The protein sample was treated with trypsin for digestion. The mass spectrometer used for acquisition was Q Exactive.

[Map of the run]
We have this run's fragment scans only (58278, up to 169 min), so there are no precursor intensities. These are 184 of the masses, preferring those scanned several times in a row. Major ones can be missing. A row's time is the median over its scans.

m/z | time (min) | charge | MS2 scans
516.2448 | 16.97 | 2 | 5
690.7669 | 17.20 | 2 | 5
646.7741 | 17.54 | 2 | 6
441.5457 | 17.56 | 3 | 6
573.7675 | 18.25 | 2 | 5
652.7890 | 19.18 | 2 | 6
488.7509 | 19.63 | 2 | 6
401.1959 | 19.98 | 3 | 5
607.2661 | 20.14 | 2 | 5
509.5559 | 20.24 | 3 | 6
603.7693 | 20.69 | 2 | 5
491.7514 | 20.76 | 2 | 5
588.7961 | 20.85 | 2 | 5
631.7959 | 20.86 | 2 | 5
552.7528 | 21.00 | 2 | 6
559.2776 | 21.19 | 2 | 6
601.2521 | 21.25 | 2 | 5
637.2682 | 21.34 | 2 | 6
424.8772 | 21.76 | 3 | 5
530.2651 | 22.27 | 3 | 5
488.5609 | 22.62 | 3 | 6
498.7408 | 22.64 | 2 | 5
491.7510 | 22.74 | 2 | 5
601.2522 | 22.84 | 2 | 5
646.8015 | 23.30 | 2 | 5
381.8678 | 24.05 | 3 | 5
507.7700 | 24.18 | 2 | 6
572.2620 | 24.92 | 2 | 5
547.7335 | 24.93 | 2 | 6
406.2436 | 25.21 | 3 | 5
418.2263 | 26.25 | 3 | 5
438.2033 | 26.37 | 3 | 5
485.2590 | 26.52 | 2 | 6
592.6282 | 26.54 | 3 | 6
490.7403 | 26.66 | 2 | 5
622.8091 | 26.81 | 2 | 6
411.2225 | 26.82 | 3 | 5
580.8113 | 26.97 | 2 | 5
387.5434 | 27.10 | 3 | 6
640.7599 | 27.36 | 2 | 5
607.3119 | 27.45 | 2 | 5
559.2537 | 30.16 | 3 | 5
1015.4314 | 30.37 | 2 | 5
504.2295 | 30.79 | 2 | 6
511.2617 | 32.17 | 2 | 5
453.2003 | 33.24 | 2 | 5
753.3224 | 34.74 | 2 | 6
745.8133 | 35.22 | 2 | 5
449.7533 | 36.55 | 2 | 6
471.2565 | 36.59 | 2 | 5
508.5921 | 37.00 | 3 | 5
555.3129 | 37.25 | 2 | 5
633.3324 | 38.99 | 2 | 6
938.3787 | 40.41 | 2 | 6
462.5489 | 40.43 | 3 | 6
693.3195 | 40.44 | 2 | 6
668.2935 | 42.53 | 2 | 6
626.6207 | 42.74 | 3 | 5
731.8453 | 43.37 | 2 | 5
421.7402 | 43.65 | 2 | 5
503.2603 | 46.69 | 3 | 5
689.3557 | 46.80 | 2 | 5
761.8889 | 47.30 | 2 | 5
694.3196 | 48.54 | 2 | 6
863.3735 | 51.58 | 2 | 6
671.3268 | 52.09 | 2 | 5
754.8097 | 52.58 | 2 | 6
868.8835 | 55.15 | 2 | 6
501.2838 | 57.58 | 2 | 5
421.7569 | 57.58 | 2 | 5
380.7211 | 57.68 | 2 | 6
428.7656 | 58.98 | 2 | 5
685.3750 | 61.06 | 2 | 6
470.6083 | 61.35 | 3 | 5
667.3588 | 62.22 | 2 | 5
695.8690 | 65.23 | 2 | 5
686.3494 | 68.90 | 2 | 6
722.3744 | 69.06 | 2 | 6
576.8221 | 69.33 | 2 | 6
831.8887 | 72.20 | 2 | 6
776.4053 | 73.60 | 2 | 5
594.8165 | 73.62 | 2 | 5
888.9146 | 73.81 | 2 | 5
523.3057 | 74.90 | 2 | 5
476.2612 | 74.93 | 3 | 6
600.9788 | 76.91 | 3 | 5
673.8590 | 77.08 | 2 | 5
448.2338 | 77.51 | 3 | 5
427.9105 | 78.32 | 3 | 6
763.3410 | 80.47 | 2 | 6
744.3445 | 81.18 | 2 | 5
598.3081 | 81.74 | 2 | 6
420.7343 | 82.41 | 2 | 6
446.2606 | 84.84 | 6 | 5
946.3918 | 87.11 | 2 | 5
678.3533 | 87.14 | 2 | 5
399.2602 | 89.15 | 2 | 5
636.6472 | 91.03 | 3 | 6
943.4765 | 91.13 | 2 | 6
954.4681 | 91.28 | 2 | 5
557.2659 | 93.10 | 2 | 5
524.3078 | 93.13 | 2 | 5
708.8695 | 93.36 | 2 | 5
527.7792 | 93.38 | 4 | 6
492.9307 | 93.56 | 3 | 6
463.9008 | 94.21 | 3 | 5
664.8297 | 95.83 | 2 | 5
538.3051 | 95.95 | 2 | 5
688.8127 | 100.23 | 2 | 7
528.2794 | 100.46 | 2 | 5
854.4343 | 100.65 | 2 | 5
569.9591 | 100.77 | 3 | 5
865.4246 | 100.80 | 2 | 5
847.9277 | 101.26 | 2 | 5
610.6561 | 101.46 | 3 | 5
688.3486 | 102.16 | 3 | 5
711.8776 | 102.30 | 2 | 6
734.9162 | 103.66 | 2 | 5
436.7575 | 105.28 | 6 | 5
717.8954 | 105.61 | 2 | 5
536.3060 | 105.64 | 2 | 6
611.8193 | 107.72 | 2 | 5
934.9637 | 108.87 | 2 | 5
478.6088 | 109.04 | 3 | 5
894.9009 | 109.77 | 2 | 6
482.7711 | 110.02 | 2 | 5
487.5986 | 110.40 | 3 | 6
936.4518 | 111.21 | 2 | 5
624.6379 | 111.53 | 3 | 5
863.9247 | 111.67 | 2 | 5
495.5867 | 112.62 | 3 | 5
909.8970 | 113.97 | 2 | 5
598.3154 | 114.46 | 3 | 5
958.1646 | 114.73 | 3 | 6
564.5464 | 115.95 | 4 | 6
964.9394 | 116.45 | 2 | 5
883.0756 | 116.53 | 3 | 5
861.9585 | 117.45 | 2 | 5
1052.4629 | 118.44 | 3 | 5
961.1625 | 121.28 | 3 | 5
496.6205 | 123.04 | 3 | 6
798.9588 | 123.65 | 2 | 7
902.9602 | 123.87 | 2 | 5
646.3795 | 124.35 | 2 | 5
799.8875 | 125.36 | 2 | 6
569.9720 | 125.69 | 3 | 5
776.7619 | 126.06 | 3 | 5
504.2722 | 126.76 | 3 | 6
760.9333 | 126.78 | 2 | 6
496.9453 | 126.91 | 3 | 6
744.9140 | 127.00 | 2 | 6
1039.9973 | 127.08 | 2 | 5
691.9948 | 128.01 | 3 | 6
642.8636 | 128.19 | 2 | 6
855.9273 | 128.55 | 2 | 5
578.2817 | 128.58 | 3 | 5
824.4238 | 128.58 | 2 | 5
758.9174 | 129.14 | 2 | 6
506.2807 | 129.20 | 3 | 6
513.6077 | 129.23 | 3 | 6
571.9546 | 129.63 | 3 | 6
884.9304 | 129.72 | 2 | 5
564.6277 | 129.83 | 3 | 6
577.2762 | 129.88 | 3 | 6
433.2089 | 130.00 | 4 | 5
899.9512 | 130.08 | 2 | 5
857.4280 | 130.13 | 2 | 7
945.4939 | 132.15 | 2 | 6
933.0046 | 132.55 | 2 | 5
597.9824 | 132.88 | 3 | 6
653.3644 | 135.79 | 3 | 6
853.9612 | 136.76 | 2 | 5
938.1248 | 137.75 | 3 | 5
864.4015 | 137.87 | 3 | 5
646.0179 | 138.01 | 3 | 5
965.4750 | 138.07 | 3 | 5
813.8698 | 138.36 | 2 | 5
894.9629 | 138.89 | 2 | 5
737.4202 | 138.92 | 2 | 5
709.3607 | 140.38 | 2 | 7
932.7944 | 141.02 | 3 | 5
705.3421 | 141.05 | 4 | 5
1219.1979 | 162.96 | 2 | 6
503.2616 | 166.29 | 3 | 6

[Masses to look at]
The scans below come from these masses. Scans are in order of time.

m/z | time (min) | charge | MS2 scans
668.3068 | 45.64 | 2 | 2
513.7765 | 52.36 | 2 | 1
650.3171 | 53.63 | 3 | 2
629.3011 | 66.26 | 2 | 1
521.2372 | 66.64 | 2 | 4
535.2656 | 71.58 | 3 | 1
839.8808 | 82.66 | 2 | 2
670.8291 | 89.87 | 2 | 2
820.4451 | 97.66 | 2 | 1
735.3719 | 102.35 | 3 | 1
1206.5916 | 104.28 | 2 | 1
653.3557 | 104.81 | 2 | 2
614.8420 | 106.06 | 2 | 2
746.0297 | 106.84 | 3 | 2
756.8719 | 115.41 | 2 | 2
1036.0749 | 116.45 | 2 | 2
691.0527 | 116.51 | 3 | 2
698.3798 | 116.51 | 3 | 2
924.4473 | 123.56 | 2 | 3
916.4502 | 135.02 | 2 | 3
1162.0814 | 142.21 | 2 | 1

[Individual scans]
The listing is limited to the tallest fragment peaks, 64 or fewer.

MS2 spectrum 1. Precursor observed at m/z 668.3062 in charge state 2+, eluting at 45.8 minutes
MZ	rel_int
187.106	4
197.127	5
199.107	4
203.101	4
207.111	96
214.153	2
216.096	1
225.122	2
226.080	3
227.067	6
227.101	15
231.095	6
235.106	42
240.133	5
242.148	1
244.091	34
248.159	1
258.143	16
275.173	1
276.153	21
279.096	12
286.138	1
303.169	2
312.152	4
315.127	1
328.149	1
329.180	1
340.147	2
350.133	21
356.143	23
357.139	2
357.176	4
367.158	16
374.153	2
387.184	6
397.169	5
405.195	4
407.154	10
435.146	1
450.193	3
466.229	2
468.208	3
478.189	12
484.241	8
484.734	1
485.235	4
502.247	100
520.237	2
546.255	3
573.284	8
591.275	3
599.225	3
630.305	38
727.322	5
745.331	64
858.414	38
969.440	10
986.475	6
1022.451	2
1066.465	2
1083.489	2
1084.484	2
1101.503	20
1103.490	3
Labelled peaks:
| m/z | ion |
|---|---|
| 276.153 | y2 |
| 405.195 | y3 |
| 502.247 | y4 |
| 573.284 | y5 |
| 630.305 | y6 |
| 745.331 | y7 |
| 858.414 | y8 |
| 986.475 | y9 |
| 1101.503 | y10 |
| 235.106 | b2 |
| 350.133 | b3 |
| 478.189 | b4 |
| 591.275 | b5 |
| 258.143 | y2-H2O |
| 387.184 | y3-H2O |
| 484.241 | y4-H2O |
| 727.322 | y7-H2O |
| 969.440 | y9-NH3 |
| 484.734 | y9-H2O²⁺ |
| 1083.489 | y10-H2O |
| 207.111 | a2 |
| 450.193 | a4 |
| 199.107 | internal PE-CO |
| 214.153 | internal QI-CO |
| 216.096 | internal DQ-CO |
| 227.101 | internal PE |
| 242.148 | internal QI |
| 244.091 | internal DQ |
| 279.096 | internal YD |
| 286.138 | internal IDG |
| 356.143 | internal PEE |
| 357.176 | internal DQI |
| 407.154 | internal YDQ |
| 520.237 | internal YDQI |
| 1084.484 | y10-H2O 13C |
Suggested sequence: AYDQIDGAPEEK
How sure: 99%

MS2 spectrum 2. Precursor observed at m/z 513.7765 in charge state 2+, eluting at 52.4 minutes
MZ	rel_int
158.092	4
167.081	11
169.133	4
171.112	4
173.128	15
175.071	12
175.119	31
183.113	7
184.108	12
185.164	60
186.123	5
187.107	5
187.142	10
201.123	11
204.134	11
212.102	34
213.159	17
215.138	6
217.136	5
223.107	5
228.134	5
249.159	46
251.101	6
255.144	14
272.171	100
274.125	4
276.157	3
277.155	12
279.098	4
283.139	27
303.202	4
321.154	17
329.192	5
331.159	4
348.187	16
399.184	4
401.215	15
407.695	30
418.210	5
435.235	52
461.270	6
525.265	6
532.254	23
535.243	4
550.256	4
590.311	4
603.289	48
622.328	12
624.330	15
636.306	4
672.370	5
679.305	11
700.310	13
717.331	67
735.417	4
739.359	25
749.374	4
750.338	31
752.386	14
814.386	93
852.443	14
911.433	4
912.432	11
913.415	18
Labelled peaks:
| m/z | ion |
|---|---|
| 175.119 | y1 |
| 272.171 | y2 |
| 401.215 | y3 |
| 532.254 | y4 |
| 603.289 | y5 |
| 717.331 | y6 |
| 814.386 | y7 |
| 407.695 | y7²⁺ |
| 213.159 | b2 |
| 158.092 | y1-NH3 |
| 255.144 | y2-NH3 |
| 700.310 | y6-NH3 |
| 399.184 | y7-NH3²⁺ |
| 185.164 | a2 |
| 184.108 | internal PN-CO |
| 212.102 | internal PN |
| 283.139 | internal PNA |
Suggested sequence: LVPNAMEPR
How sure: 90%

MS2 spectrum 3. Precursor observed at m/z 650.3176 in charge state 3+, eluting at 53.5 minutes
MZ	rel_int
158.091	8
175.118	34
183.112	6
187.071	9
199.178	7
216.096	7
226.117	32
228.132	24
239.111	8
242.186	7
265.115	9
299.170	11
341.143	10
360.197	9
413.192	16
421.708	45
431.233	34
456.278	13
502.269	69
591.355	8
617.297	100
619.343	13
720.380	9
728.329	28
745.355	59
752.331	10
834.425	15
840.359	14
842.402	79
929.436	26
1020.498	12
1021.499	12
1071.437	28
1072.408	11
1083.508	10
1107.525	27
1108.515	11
Labelled peaks:
| m/z | ion |
|---|---|
| 175.118 | y1 |
| 1020.498 | y9 |
| 1107.525 | y10 |
| 228.132 | b2 |
| 842.402 | b8 |
| 929.436 | b9 |
| 158.091 | y1-NH3 |
| 299.170 | internal AVQ |
| 1021.499 | y9 13C |
Suggested sequence: VQVQGDNTSDLDFGAVQR
How sure: 45%

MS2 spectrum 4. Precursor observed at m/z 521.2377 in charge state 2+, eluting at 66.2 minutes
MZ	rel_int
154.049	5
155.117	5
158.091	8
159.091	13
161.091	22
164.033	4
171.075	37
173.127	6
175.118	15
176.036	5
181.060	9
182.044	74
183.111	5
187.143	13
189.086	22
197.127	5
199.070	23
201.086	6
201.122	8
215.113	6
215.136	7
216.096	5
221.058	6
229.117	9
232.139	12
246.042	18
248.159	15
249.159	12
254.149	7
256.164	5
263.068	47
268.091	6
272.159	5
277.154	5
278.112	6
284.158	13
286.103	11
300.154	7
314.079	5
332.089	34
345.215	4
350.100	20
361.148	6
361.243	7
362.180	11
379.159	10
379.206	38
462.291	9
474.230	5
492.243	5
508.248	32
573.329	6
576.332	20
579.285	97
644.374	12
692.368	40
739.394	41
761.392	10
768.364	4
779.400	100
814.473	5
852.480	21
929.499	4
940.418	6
Labelled peaks:
| m/z | ion |
|---|---|
| 175.118 | y1 |
| 232.139 | y2 |
| 379.206 | y3 |
| 508.248 | y4 |
| 579.285 | y5 |
| 692.368 | y6 |
| 779.400 | y7 |
| 263.068 | b2 |
| 350.100 | b3 |
| 158.091 | y1-NH3 |
| 215.113 | y2-NH3 |
| 362.180 | y3-NH3 |
| 761.392 | y7-H2O |
| 199.070 | b2-CH4SO |
| 286.103 | b3-CH4SO |
| 332.089 | b3-H2O |
| 173.127 | internal SL-CO |
| 183.111 | internal SL-H2O |
| 201.086 | internal AE |
| 201.122 | internal SL |
| 254.149 | internal SLA-H2O |
| 272.159 | internal SLA |
Suggested sequence: DM(+15.99)SLAEFGR
How sure: 99%

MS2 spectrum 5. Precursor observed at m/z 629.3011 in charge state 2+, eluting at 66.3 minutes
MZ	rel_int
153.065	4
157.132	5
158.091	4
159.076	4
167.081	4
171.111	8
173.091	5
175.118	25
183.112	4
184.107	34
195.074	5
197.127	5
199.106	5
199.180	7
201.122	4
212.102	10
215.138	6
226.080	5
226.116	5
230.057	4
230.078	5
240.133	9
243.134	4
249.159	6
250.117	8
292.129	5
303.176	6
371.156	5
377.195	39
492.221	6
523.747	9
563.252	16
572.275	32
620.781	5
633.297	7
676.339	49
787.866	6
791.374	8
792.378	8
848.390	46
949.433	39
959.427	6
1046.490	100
Labelled peaks:
| m/z | ion |
|---|---|
| 175.118 | y1 |
| 377.195 | y3 |
| 492.221 | y4 |
| 563.252 | y5 |
| 676.339 | y6 |
| 791.374 | y7 |
| 848.390 | y8 |
| 949.433 | y9 |
| 1046.490 | y10 |
| 523.747 | y10²⁺ |
| 572.275 | y11²⁺ |
| 212.102 | b2 |
| 158.091 | y1-NH3 |
| 195.074 | b2-NH3 |
| 292.129 | b3-NH3 |
| 184.107 | a2 |
| 620.781 | precursor-NH3²⁺ |
| 159.076 | internal TG |
| 171.111 | internal PT-CO |
| 199.106 | internal PT |
| 371.156 | internal PTGD |
Suggested sequence: NPPTGDLADMAR
How sure: 99%

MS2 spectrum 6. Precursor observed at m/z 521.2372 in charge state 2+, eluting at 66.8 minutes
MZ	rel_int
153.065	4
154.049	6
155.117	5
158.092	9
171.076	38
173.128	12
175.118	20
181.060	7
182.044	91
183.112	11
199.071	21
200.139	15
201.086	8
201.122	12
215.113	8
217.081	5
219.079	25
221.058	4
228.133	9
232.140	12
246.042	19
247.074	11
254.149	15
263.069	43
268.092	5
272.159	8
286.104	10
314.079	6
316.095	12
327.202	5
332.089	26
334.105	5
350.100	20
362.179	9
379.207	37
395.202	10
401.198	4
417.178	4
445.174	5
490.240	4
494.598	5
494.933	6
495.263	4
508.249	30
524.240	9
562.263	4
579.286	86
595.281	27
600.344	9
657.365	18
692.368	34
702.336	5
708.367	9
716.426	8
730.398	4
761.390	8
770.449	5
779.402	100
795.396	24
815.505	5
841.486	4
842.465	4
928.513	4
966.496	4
Same precursor as scan 4. Recurring here: scan 4's b3, y1, y2, y3, y4, y5, y6 and y7.
Labelled peaks:
| m/z | ion |
|---|---|
| 175.118 | y1 |
| 232.140 | y2 |
| 379.207 | y3 |
| 508.249 | y4 |
| 579.286 | y5 |
| 692.368 | y6 |
| 779.402 | y7 |
| 263.069 | b2 |
| 350.100 | b3 |
| 158.092 | y1-NH3 |
| 215.113 | y2-NH3 |
| 362.179 | y3-NH3 |
| 490.240 | y4-H2O |
| 562.263 | y5-NH3 |
| 761.390 | y7-H2O |
| 199.071 | b2-CH4SO |
| 286.104 | b3-CH4SO |
| 332.089 | b3-H2O |
| 445.174 | b4-H2O |
| 173.128 | internal SL-CO |
| 183.112 | internal SL-H2O |
| 201.086 | internal AE |
| 201.122 | internal SL |
| 254.149 | internal SLA-H2O |
| 272.159 | internal SLA |
| 401.198 | internal SLAE |
Suggested sequence: DM(+15.99)SLAEFGR
How sure: 99%

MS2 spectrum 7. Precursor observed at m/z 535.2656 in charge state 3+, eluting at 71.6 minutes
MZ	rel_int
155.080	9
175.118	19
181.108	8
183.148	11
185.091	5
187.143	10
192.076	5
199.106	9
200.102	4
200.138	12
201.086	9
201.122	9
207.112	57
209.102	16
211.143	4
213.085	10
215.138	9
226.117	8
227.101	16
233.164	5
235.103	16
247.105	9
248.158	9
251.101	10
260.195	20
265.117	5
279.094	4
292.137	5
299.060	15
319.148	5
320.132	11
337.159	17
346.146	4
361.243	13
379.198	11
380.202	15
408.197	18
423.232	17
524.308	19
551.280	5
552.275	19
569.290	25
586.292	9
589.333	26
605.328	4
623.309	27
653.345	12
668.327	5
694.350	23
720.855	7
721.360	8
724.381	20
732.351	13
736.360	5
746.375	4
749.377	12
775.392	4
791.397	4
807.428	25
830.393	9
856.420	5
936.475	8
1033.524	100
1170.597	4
Labelled peaks:
| m/z | ion |
|---|---|
| 175.118 | y1 |
| 423.232 | y3 |
| 552.275 | y4 |
| 623.309 | y5 |
| 694.350 | y6 |
| 807.428 | y7 |
| 936.475 | y8 |
| 1033.524 | y9 |
| 1170.597 | y10 |
| 720.855 | y13²⁺ |
| 235.103 | b2 |
| 207.112 | a2 |
| 337.159 | internal QAH |
| 408.197 | internal AQAH |
| 721.360 | y13²⁺ 13C |
Suggested sequence: YAQAHPELAAEFTR
How sure: 99%

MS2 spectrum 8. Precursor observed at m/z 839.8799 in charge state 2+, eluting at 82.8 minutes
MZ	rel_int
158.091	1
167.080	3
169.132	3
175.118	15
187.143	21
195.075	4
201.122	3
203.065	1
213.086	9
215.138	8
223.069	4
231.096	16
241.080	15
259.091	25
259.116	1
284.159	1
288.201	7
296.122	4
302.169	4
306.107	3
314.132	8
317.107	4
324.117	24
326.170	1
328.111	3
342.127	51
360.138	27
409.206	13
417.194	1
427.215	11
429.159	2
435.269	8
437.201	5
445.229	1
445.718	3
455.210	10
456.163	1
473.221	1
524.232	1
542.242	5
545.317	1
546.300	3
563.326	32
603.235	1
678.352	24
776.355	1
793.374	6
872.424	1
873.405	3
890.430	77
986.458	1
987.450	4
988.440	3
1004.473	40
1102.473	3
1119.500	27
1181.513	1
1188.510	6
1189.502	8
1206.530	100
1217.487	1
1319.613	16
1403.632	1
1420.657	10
Labelled peaks:
| m/z | ion |
|---|---|
| 175.118 | y1 |
| 288.201 | y2 |
| 435.269 | y3 |
| 563.326 | y4 |
| 678.352 | y5 |
| 793.374 | y6 |
| 890.430 | y7 |
| 445.718 | y7²⁺ |
| 1004.473 | y8 |
| 1119.500 | y9 |
| 1206.530 | y10 |
| 1319.613 | y11 |
| 1420.657 | y12 |
| 259.091 | b2 |
| 360.138 | b3 |
| 473.221 | b4 |
| 158.091 | y1-NH3 |
| 545.317 | y4-H2O |
| 546.300 | y4-NH3 |
| 776.355 | y6-NH3 |
| 872.424 | y7-H2O |
| 873.405 | y7-NH3 |
| 437.201 | y7-NH3²⁺ |
| 986.458 | y8-H2O |
| 987.450 | y8-NH3 |
| 1102.473 | y9-NH3 |
| 1188.510 | y10-H2O |
| 1189.502 | y10-NH3 |
| 1403.632 | y12-NH3 |
| 241.080 | b2-H2O |
| 342.127 | b3-H2O |
| 455.210 | b4-H2O |
| 542.242 | b5-H2O |
| 231.096 | a2 |
| 445.229 | a4 |
| 187.143 | internal TI-CO |
| 201.122 | internal IS |
| 203.065 | internal SD |
| 213.086 | internal PD |
| 215.138 | internal TI |
| 284.159 | internal TIS-H2O |
| 302.169 | internal TIS |
| 317.107 | internal SDN |
| 328.111 | internal PDD |
| 417.194 | internal TISD |
| 603.235 | internal PDDQF |
Suggested sequence: EETISDNPDDQFLR
How sure: 99%

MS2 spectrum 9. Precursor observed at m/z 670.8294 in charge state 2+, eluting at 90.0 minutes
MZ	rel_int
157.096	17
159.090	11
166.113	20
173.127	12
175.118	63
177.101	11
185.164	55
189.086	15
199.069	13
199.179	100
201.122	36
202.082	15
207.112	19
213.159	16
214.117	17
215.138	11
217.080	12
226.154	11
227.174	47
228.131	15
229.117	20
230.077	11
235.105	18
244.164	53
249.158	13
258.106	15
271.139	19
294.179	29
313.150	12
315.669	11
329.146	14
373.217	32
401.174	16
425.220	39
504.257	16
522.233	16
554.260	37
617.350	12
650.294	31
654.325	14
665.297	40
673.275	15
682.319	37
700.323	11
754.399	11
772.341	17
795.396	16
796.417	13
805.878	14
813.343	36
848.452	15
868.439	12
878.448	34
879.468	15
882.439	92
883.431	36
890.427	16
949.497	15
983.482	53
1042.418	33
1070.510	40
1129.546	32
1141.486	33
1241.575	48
Labelled peaks:
| m/z | ion |
|---|---|
| 294.179 | y2 |
| 425.220 | y3 |
| 554.260 | y4 |
| 682.319 | y5 |
| 795.396 | y6 |
| 882.439 | y7 |
| 983.482 | y8 |
| 1070.510 | y9 |
| 1241.575 | y11 |
| 157.096 | b2 |
| 271.139 | b3 |
| 665.297 | y5-NH3 |
Suggested sequence: VGNSTSIQEMFK
How sure: 99%

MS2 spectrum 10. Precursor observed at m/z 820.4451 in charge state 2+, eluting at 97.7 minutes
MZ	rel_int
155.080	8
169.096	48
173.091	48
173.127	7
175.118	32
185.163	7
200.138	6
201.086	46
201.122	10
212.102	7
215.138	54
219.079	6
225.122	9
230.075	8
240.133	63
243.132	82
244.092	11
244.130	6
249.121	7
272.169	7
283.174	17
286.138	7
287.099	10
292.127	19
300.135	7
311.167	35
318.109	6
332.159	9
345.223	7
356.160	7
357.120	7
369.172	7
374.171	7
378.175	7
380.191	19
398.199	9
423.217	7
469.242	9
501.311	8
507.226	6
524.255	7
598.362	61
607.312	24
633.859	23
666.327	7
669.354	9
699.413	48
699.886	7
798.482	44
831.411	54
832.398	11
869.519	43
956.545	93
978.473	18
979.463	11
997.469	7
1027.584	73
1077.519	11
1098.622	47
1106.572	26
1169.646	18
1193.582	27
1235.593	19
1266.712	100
Labelled peaks:
| m/z | ion |
|---|---|
| 175.118 | y1 |
| 345.223 | y3 |
| 501.311 | y5 |
| 598.362 | y6 |
| 699.413 | y7 |
| 798.482 | y8 |
| 869.519 | y9 |
| 956.545 | y10 |
| 1027.584 | y11 |
| 1098.622 | y12 |
| 1169.646 | y13 |
| 1266.712 | y14 |
| 633.859 | y14²⁺ |
| 243.132 | b2 |
| 374.171 | b3 |
| 225.122 | b2-H2O |
| 356.160 | b3-H2O |
| 524.255 | b5-H2O |
| 666.327 | b7-H2O |
| 215.138 | a2 |
| 155.080 | internal PG |
| 169.096 | internal PA |
| 173.127 | internal VT-CO |
| 201.122 | internal VT |
| 240.133 | internal PAA |
| 300.135 | internal MPA |
| 311.167 | internal PAAA |
| 398.199 | internal PAAAS |
| 469.242 | internal PAAASA |
Suggested sequence: ELMPAAASAVTPGVGLR
How sure: 99%

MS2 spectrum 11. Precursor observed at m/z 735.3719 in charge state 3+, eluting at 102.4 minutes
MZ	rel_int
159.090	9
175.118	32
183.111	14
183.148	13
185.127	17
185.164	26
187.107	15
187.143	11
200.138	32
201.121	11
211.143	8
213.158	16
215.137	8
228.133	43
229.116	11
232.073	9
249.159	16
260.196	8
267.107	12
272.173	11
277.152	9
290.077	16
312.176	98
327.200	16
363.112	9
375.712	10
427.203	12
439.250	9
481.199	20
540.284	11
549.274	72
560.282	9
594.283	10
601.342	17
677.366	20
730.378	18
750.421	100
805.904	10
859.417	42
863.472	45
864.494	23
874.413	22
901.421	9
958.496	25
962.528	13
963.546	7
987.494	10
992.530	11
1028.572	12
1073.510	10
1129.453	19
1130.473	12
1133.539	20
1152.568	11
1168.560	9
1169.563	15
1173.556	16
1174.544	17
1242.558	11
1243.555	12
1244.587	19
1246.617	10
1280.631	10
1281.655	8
Labelled peaks:
| m/z | ion |
|---|---|
| 175.118 | y1 |
| 601.342 | y5 |
| 730.378 | y6 |
| 859.417 | y7 |
| 958.496 | y8 |
| 228.133 | b3 |
| 1133.539 | b11 |
| 1246.617 | b12 |
| 200.138 | a3 |
Suggested sequence: GAVLSYSHGFNIVEEGQQIR
How sure: 90%

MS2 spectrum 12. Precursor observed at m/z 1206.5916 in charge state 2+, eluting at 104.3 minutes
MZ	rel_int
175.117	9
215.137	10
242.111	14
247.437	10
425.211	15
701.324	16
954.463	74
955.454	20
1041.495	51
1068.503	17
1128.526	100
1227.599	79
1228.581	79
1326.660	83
Labelled peaks:
| m/z | ion |
|---|---|
| 175.117 | y1 |
| 425.211 | y3 |
| 701.324 | y5 |
| 954.463 | y8 |
| 1041.495 | y9 |
| 1128.526 | y10 |
| 1227.599 | y11 |
| 1326.660 | y12 |
| 242.111 | b3-H2O |
| 1068.503 | b11-H2O |
| 215.137 | internal TI |
Suggested sequence: TGTIEDANGNIVVSSPGVFEYSR
How sure: 90%

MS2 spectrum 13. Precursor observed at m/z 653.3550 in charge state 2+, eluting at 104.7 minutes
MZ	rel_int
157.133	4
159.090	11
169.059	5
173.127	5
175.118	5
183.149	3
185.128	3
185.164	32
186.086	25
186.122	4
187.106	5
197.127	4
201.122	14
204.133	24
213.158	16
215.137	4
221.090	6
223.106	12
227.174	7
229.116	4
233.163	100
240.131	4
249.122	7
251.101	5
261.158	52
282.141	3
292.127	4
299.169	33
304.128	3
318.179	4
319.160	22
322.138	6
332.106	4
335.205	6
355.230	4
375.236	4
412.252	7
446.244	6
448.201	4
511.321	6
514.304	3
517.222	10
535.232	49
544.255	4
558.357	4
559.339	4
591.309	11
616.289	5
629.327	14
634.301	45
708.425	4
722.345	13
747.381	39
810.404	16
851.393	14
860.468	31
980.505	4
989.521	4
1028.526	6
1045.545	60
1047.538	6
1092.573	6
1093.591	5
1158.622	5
Labelled peaks:
| m/z | ion |
|---|---|
| 204.133 | y2 |
| 319.160 | y3 |
| 448.201 | y4 |
| 535.232 | y5 |
| 634.301 | y6 |
| 747.381 | y7 |
| 860.468 | y8 |
| 1045.545 | y10 |
| 1158.622 | y11 |
| 261.158 | b2 |
| 318.179 | b3 |
| 186.122 | y2-H2O |
| 187.106 | y2-NH3 |
| 517.222 | y5-H2O |
| 616.289 | y6-H2O |
| 1028.526 | y10-NH3 |
| 233.163 | a2 |
| 185.164 | internal LV-CO |
| 186.086 | internal GQ |
| 213.158 | internal LV |
| 227.174 | internal LL |
| 299.169 | internal LGQ |
| 332.106 | internal SED |
| 355.230 | internal QLL |
| 412.252 | internal LGQL |
Suggested sequence: FLGQLLVSEDGK
How sure: 99%

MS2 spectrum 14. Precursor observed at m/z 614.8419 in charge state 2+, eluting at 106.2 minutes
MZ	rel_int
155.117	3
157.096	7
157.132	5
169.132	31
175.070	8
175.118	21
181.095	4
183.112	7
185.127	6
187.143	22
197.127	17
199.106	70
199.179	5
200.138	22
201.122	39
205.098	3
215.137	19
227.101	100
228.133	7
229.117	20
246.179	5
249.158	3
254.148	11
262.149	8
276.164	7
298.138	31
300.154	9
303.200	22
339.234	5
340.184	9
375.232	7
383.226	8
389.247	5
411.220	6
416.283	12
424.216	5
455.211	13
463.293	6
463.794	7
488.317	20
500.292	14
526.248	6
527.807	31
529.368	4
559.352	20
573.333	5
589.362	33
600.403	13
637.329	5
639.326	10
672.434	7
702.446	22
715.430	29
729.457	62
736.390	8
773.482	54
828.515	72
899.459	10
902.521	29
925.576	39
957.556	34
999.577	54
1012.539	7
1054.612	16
Labelled peaks:
| m/z | ion |
|---|---|
| 175.118 | y1 |
| 389.247 | y3 |
| 488.317 | y4 |
| 559.352 | y5 |
| 672.434 | y6 |
| 729.457 | y7 |
| 925.576 | y9 |
| 463.293 | y9²⁺ |
| 254.148 | internal PVG |
| 463.794 | y9²⁺ 13C |
Suggested sequence: DGMPVGIAVTLR
How sure: 50%
Lower-ranked matches: DGMPVGLAVTLR, 50%
Leucine and isoleucine cannot be told apart here.

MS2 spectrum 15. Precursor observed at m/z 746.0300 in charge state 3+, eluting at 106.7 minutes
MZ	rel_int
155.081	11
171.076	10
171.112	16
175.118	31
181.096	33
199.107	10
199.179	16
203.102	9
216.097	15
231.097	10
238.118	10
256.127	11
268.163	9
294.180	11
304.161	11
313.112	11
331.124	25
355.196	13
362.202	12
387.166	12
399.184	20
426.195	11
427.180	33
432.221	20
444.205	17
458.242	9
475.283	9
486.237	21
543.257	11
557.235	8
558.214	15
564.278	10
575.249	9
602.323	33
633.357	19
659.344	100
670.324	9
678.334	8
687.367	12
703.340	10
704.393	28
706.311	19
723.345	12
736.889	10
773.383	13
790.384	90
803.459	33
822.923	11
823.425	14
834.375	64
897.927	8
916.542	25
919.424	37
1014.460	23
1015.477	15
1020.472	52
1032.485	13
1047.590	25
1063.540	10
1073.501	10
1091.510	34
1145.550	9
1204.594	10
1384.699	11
Labelled peaks:
| m/z | ion |
|---|---|
| 175.118 | y1 |
| 304.161 | y2 |
| 432.221 | y3 |
| 602.323 | y5 |
| 659.344 | y6 |
| 790.384 | y7 |
| 919.424 | y8 |
| 1020.472 | y9 |
| 1091.510 | y10 |
| 1204.594 | y11 |
| 387.166 | b4 |
| 486.237 | b5 |
| 543.257 | b6 |
| 706.311 | b7 |
| 834.375 | b8 |
| 1032.485 | b10 |
| 1145.550 | b11 |
| 1073.501 | y10-H2O |
| 1014.460 | b10-H2O |
| 458.242 | a5 |
| 171.112 | internal AV |
| 181.096 | internal PT-H2O |
| 199.107 | internal PT |
| 203.102 | internal TE-CO |
| 231.097 | internal TE |
| 238.118 | internal PSA-H2O |
| 256.127 | internal PSA |
| 355.196 | internal PSAV |
Suggested sequence: MPSAVGYQPTLATEMGGLQER
How sure: 99%

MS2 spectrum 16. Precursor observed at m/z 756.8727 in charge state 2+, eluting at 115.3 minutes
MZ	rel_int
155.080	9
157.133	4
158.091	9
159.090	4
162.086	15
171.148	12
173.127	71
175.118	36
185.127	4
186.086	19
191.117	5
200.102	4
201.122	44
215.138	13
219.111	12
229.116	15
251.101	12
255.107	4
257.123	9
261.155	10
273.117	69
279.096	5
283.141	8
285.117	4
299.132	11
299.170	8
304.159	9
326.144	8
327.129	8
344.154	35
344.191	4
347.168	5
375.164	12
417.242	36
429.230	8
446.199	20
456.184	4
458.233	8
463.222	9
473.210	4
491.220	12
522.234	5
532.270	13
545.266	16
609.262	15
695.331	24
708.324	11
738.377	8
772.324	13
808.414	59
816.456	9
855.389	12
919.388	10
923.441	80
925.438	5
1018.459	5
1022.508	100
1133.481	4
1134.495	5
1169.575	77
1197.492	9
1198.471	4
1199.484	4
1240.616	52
Labelled peaks:
| m/z | ion |
|---|---|
| 175.118 | y1 |
| 304.159 | y2 |
| 417.242 | y3 |
| 532.270 | y4 |
| 695.331 | y5 |
| 808.414 | y6 |
| 923.441 | y7 |
| 1022.508 | y8 |
| 1169.575 | y9 |
| 1240.616 | y10 |
| 273.117 | b3 |
| 344.154 | b4 |
| 491.220 | b5 |
| 158.091 | y1-NH3 |
| 255.107 | b3-H2O |
| 326.144 | b4-H2O |
| 327.129 | b4-NH3 |
| 473.210 | b5-H2O |
| 186.086 | internal GQ |
| 191.117 | internal AF-CO |
| 200.102 | internal QA |
| 201.122 | internal DL-CO |
| 219.111 | internal AF |
| 229.116 | internal DL |
| 251.101 | internal YD-CO |
| 257.123 | internal GQA |
| 279.096 | internal YD |
| 347.168 | internal QAF |
Suggested sequence: SGQAFVDLYDLER
How sure: 99%

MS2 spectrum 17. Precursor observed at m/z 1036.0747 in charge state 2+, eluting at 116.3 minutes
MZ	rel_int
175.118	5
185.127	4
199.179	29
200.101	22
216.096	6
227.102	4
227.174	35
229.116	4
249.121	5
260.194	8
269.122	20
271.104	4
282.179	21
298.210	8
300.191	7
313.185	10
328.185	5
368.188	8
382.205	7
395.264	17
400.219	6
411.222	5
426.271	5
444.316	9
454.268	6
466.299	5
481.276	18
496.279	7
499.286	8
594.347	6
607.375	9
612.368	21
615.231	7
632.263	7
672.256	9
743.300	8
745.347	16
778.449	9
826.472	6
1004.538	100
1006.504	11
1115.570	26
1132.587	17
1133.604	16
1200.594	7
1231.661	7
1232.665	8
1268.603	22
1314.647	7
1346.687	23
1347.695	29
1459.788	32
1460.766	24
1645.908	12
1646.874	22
Labelled peaks:
| m/z | ion |
|---|---|
| 260.194 | y2 |
| 444.316 | y4 |
| 607.375 | y5 |
| 778.449 | y7 |
| 1004.538 | y9 |
| 1132.587 | y10 |
| 1231.661 | y11 |
| 1346.687 | y12 |
| 1459.788 | y13 |
| 227.174 | b2 |
| 298.210 | b3 |
| 426.271 | b4 |
| 612.368 | b6 |
| 1115.570 | y10-NH3 |
| 496.279 | b5-NH3 |
| 594.347 | b6-H2O |
| 199.179 | a2 |
| 185.127 | internal IA |
| 200.101 | internal AQ |
| 216.096 | internal QS |
| 227.102 | internal PE |
| 229.116 | internal LD |
| 282.179 | internal SVL-H2O |
| 300.191 | internal SVL |
| 313.185 | internal IAQ |
| 328.185 | internal VLD |
| 400.219 | internal IAQS |
| 632.263 | internal PEGNYA |
| 1232.665 | y11 13C |
| 1347.695 | y12 13C |
Suggested sequence: IIAQSVLDVQPEGNYAIIK
How sure: 99%

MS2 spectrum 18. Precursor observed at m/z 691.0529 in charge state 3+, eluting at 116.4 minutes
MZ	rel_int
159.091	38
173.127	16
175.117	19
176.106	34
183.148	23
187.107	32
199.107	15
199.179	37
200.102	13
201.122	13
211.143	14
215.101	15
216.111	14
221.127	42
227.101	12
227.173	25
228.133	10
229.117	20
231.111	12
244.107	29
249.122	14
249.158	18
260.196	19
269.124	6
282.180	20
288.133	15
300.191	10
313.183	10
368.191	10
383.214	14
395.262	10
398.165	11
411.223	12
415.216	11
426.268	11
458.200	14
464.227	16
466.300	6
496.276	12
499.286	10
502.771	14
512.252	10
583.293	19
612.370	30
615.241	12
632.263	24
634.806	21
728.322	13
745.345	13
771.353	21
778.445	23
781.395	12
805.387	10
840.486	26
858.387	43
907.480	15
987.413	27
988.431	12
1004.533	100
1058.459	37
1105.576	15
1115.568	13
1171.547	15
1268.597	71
Same neutral mass as scan 17, in a different charge state and at about the same time. The peaks in common include scan 17's b2, b4, b6, y2, y7 and y9.
Labelled peaks:
| m/z | ion |
|---|---|
| 260.196 | y2 |
| 778.445 | y7 |
| 907.480 | y8 |
| 1004.533 | y9 |
| 502.771 | y9²⁺ |
| 227.173 | b2 |
| 426.268 | b4 |
| 612.370 | b6 |
| 840.486 | b8 |
| 1115.568 | y10-NH3 |
| 496.276 | b5-NH3 |
| 199.179 | a2 |
| 282.180 | internal SVL-H2O |
| 300.191 | internal SVL |
| 313.183 | internal IAQ |
| 398.165 | internal PEGN |
| 415.216 | internal SVLD |
| 632.263 | internal PEGNYA |
Suggested sequence: IIAQSVLDVQPEGNYAIIK
How sure: 90%

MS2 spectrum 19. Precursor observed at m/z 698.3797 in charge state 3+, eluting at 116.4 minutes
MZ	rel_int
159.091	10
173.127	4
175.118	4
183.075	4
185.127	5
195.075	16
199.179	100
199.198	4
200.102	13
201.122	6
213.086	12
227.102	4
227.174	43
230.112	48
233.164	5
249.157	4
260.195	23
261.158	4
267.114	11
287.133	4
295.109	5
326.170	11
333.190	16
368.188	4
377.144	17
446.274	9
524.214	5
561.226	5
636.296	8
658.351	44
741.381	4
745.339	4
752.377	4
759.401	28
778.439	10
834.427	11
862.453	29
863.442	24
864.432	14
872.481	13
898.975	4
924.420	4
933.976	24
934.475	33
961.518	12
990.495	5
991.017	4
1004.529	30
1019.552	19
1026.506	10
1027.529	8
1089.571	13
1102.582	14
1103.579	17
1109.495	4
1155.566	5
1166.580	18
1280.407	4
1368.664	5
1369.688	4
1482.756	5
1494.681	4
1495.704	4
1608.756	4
Against scan 18, the neutral mass is about 21.98 Da heavier. Shared peaks include scan 18's b2, y2, y7 and y9. Moved by the same mass: that scan's b8 to 862.453.
Labelled peaks:
| m/z | ion |
|---|---|
| 260.195 | y2 |
| 778.439 | y7 |
| 1004.529 | y9 |
| 1368.664 | y12 |
| 741.381 | y13²⁺ |
| 834.427 | y15²⁺ |
| 933.976 | y17²⁺ |
| 227.174 | b2 |
| 862.453 | b8 |
| 961.518 | b9 |
| 1089.571 | b10 |
| 199.179 | a2 |
| 287.133 | internal AQS |
| 561.226 | internal PEGNY |
| 934.475 | y17²⁺ 13C |
Suggested sequence: IIAQSVLDVQPEGNYAIIK + a sodium ion in place of a proton (+21.982 Da) (site open)
How sure: 90%

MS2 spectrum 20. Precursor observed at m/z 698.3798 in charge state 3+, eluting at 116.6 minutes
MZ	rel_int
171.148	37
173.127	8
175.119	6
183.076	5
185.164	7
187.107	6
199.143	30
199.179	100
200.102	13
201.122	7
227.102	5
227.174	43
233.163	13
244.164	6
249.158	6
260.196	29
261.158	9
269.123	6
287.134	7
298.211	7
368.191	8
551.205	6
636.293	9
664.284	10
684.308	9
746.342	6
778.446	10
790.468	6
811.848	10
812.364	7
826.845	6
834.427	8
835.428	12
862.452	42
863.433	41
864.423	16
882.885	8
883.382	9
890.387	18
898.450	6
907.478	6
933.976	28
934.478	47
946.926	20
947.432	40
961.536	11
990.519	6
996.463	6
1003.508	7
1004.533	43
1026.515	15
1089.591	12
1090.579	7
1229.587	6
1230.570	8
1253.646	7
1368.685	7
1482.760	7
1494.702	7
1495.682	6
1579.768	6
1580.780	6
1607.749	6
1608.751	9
Same precursor as scan 19 and at about the same time. The peaks in common include that scan's b9, b10, y2, y7, y9, y12, y15²⁺ and y17²⁺.
Labelled peaks:
| m/z | ion |
|---|---|
| 260.196 | y2 |
| 778.446 | y7 |
| 907.478 | y8 |
| 1004.533 | y9 |
| 1368.685 | y12 |
| 834.427 | y15²⁺ |
| 898.450 | y16²⁺ |
| 933.976 | y17²⁺ |
| 990.519 | y18²⁺ |
| 227.174 | b2 |
| 298.211 | b3 |
| 862.452 | b8 |
| 961.536 | b9 |
| 1089.591 | b10 |
| 199.179 | a2 |
| 269.123 | internal AQS-H2O |
| 287.134 | internal AQS |
| 934.478 | y17²⁺ 13C |
Suggested sequence: IIAQSVLDVQPEGNYAIIK, carrying a sodium ion in place of a proton (+21.982 Da) at an undetermined site
How sure: 90%

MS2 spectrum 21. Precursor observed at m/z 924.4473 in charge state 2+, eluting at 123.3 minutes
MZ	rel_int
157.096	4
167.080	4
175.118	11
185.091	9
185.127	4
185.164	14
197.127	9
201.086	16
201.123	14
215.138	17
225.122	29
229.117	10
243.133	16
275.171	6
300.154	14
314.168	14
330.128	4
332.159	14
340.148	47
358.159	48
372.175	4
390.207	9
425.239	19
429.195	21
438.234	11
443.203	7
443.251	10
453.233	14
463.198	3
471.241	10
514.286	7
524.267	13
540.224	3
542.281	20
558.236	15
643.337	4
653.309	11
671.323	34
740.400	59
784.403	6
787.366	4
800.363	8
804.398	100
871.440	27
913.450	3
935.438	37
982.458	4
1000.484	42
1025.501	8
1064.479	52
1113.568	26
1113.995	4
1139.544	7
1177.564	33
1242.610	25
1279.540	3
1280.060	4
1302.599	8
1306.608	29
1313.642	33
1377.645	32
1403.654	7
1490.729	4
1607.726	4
Labelled peaks: -
Suggested sequence: no reliable match

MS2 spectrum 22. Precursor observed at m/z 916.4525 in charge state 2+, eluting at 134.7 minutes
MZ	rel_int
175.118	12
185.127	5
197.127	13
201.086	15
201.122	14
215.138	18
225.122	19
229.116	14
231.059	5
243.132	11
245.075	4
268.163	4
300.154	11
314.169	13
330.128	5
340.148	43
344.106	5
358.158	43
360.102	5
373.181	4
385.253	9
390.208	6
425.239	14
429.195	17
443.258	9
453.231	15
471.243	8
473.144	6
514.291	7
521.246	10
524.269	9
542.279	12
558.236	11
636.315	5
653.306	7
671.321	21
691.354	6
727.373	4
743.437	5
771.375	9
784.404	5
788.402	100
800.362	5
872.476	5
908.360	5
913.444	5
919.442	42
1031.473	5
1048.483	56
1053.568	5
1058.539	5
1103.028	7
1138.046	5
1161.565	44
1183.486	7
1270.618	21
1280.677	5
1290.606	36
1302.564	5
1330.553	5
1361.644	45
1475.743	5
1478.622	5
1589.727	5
Labelled peaks: -
Suggested sequence: unassigned

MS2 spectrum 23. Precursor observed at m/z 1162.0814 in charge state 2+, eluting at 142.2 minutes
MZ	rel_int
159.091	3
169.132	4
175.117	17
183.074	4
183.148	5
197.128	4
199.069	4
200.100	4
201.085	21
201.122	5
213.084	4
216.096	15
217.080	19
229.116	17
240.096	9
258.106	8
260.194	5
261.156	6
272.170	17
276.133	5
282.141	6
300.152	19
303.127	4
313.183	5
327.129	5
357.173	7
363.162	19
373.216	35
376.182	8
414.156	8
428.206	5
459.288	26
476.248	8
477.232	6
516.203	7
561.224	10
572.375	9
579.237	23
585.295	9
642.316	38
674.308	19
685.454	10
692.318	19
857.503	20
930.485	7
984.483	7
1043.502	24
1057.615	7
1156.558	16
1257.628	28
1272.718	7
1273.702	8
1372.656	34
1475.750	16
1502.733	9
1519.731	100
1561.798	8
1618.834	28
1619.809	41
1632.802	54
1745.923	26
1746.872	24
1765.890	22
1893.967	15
Labelled peaks:
| m/z | ion |
|---|---|
| 260.194 | y2 |
| 459.288 | y5 |
| 572.375 | y6 |
| 685.454 | y7 |
| 857.503 | y9 |
| 1057.615 | y11 |
| 1272.718 | y14 |
| 1561.798 | y17 |
| 1618.834 | y18 |
| 1765.890 | y19 |
| 1893.967 | y20 |
| 201.085 | b2 |
| 300.152 | b3 |
| 183.074 | b2-H2O |
| 282.141 | b3-H2O |
| 200.100 | internal GAA |
| 216.096 | internal SGA |
| 303.127 | internal SGAS |
| 313.183 | internal LGAA |
| 357.173 | internal VEQ |
Suggested sequence: EAVEQFGSSDSGASLGDILGAALK at M+1
How sure: 99%

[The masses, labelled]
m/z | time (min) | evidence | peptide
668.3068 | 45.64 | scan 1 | AYDQIDGAPEEK
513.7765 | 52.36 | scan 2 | LVPNAMEPR
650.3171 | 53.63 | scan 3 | VQVQGDNTSDLDFGAVQR (only a guess)
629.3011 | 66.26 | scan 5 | NPPTGDLADMAR
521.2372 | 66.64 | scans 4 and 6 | DM(+15.99)SLAEFGR
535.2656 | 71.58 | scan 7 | YAQAHPELAAEFTR
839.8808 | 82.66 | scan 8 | EETISDNPDDQFLR
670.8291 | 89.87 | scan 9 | VGNSTSIQEMFK
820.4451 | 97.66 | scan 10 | ELMPAAASAVTPGVGLR
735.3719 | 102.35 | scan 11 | GAVLSYSHGFNIVEEGQQIR
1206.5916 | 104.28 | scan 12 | TGTIEDANGNIVVSSPGVFEYSR
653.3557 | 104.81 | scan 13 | FLGQLLVSEDGK
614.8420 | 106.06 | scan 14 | DGMPVGIAVTLR (I or L uncertain)
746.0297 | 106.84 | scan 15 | MPSAVGYQPTLATEMGGLQER
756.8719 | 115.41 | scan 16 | SGQAFVDLYDLER
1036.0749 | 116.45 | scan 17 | IIAQSVLDVQPEGNYAIIK
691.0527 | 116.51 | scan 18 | IIAQSVLDVQPEGNYAIIK
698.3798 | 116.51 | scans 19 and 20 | IIAQSVLDVQPEGNYAIIK with a sodium ion in place of a proton (+21.982 Da); the site is not settled
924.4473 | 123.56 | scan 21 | unassigned
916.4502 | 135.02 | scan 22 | unassigned
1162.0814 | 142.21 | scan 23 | EAVEQFGSSDSGASLGDILGAALK at M+1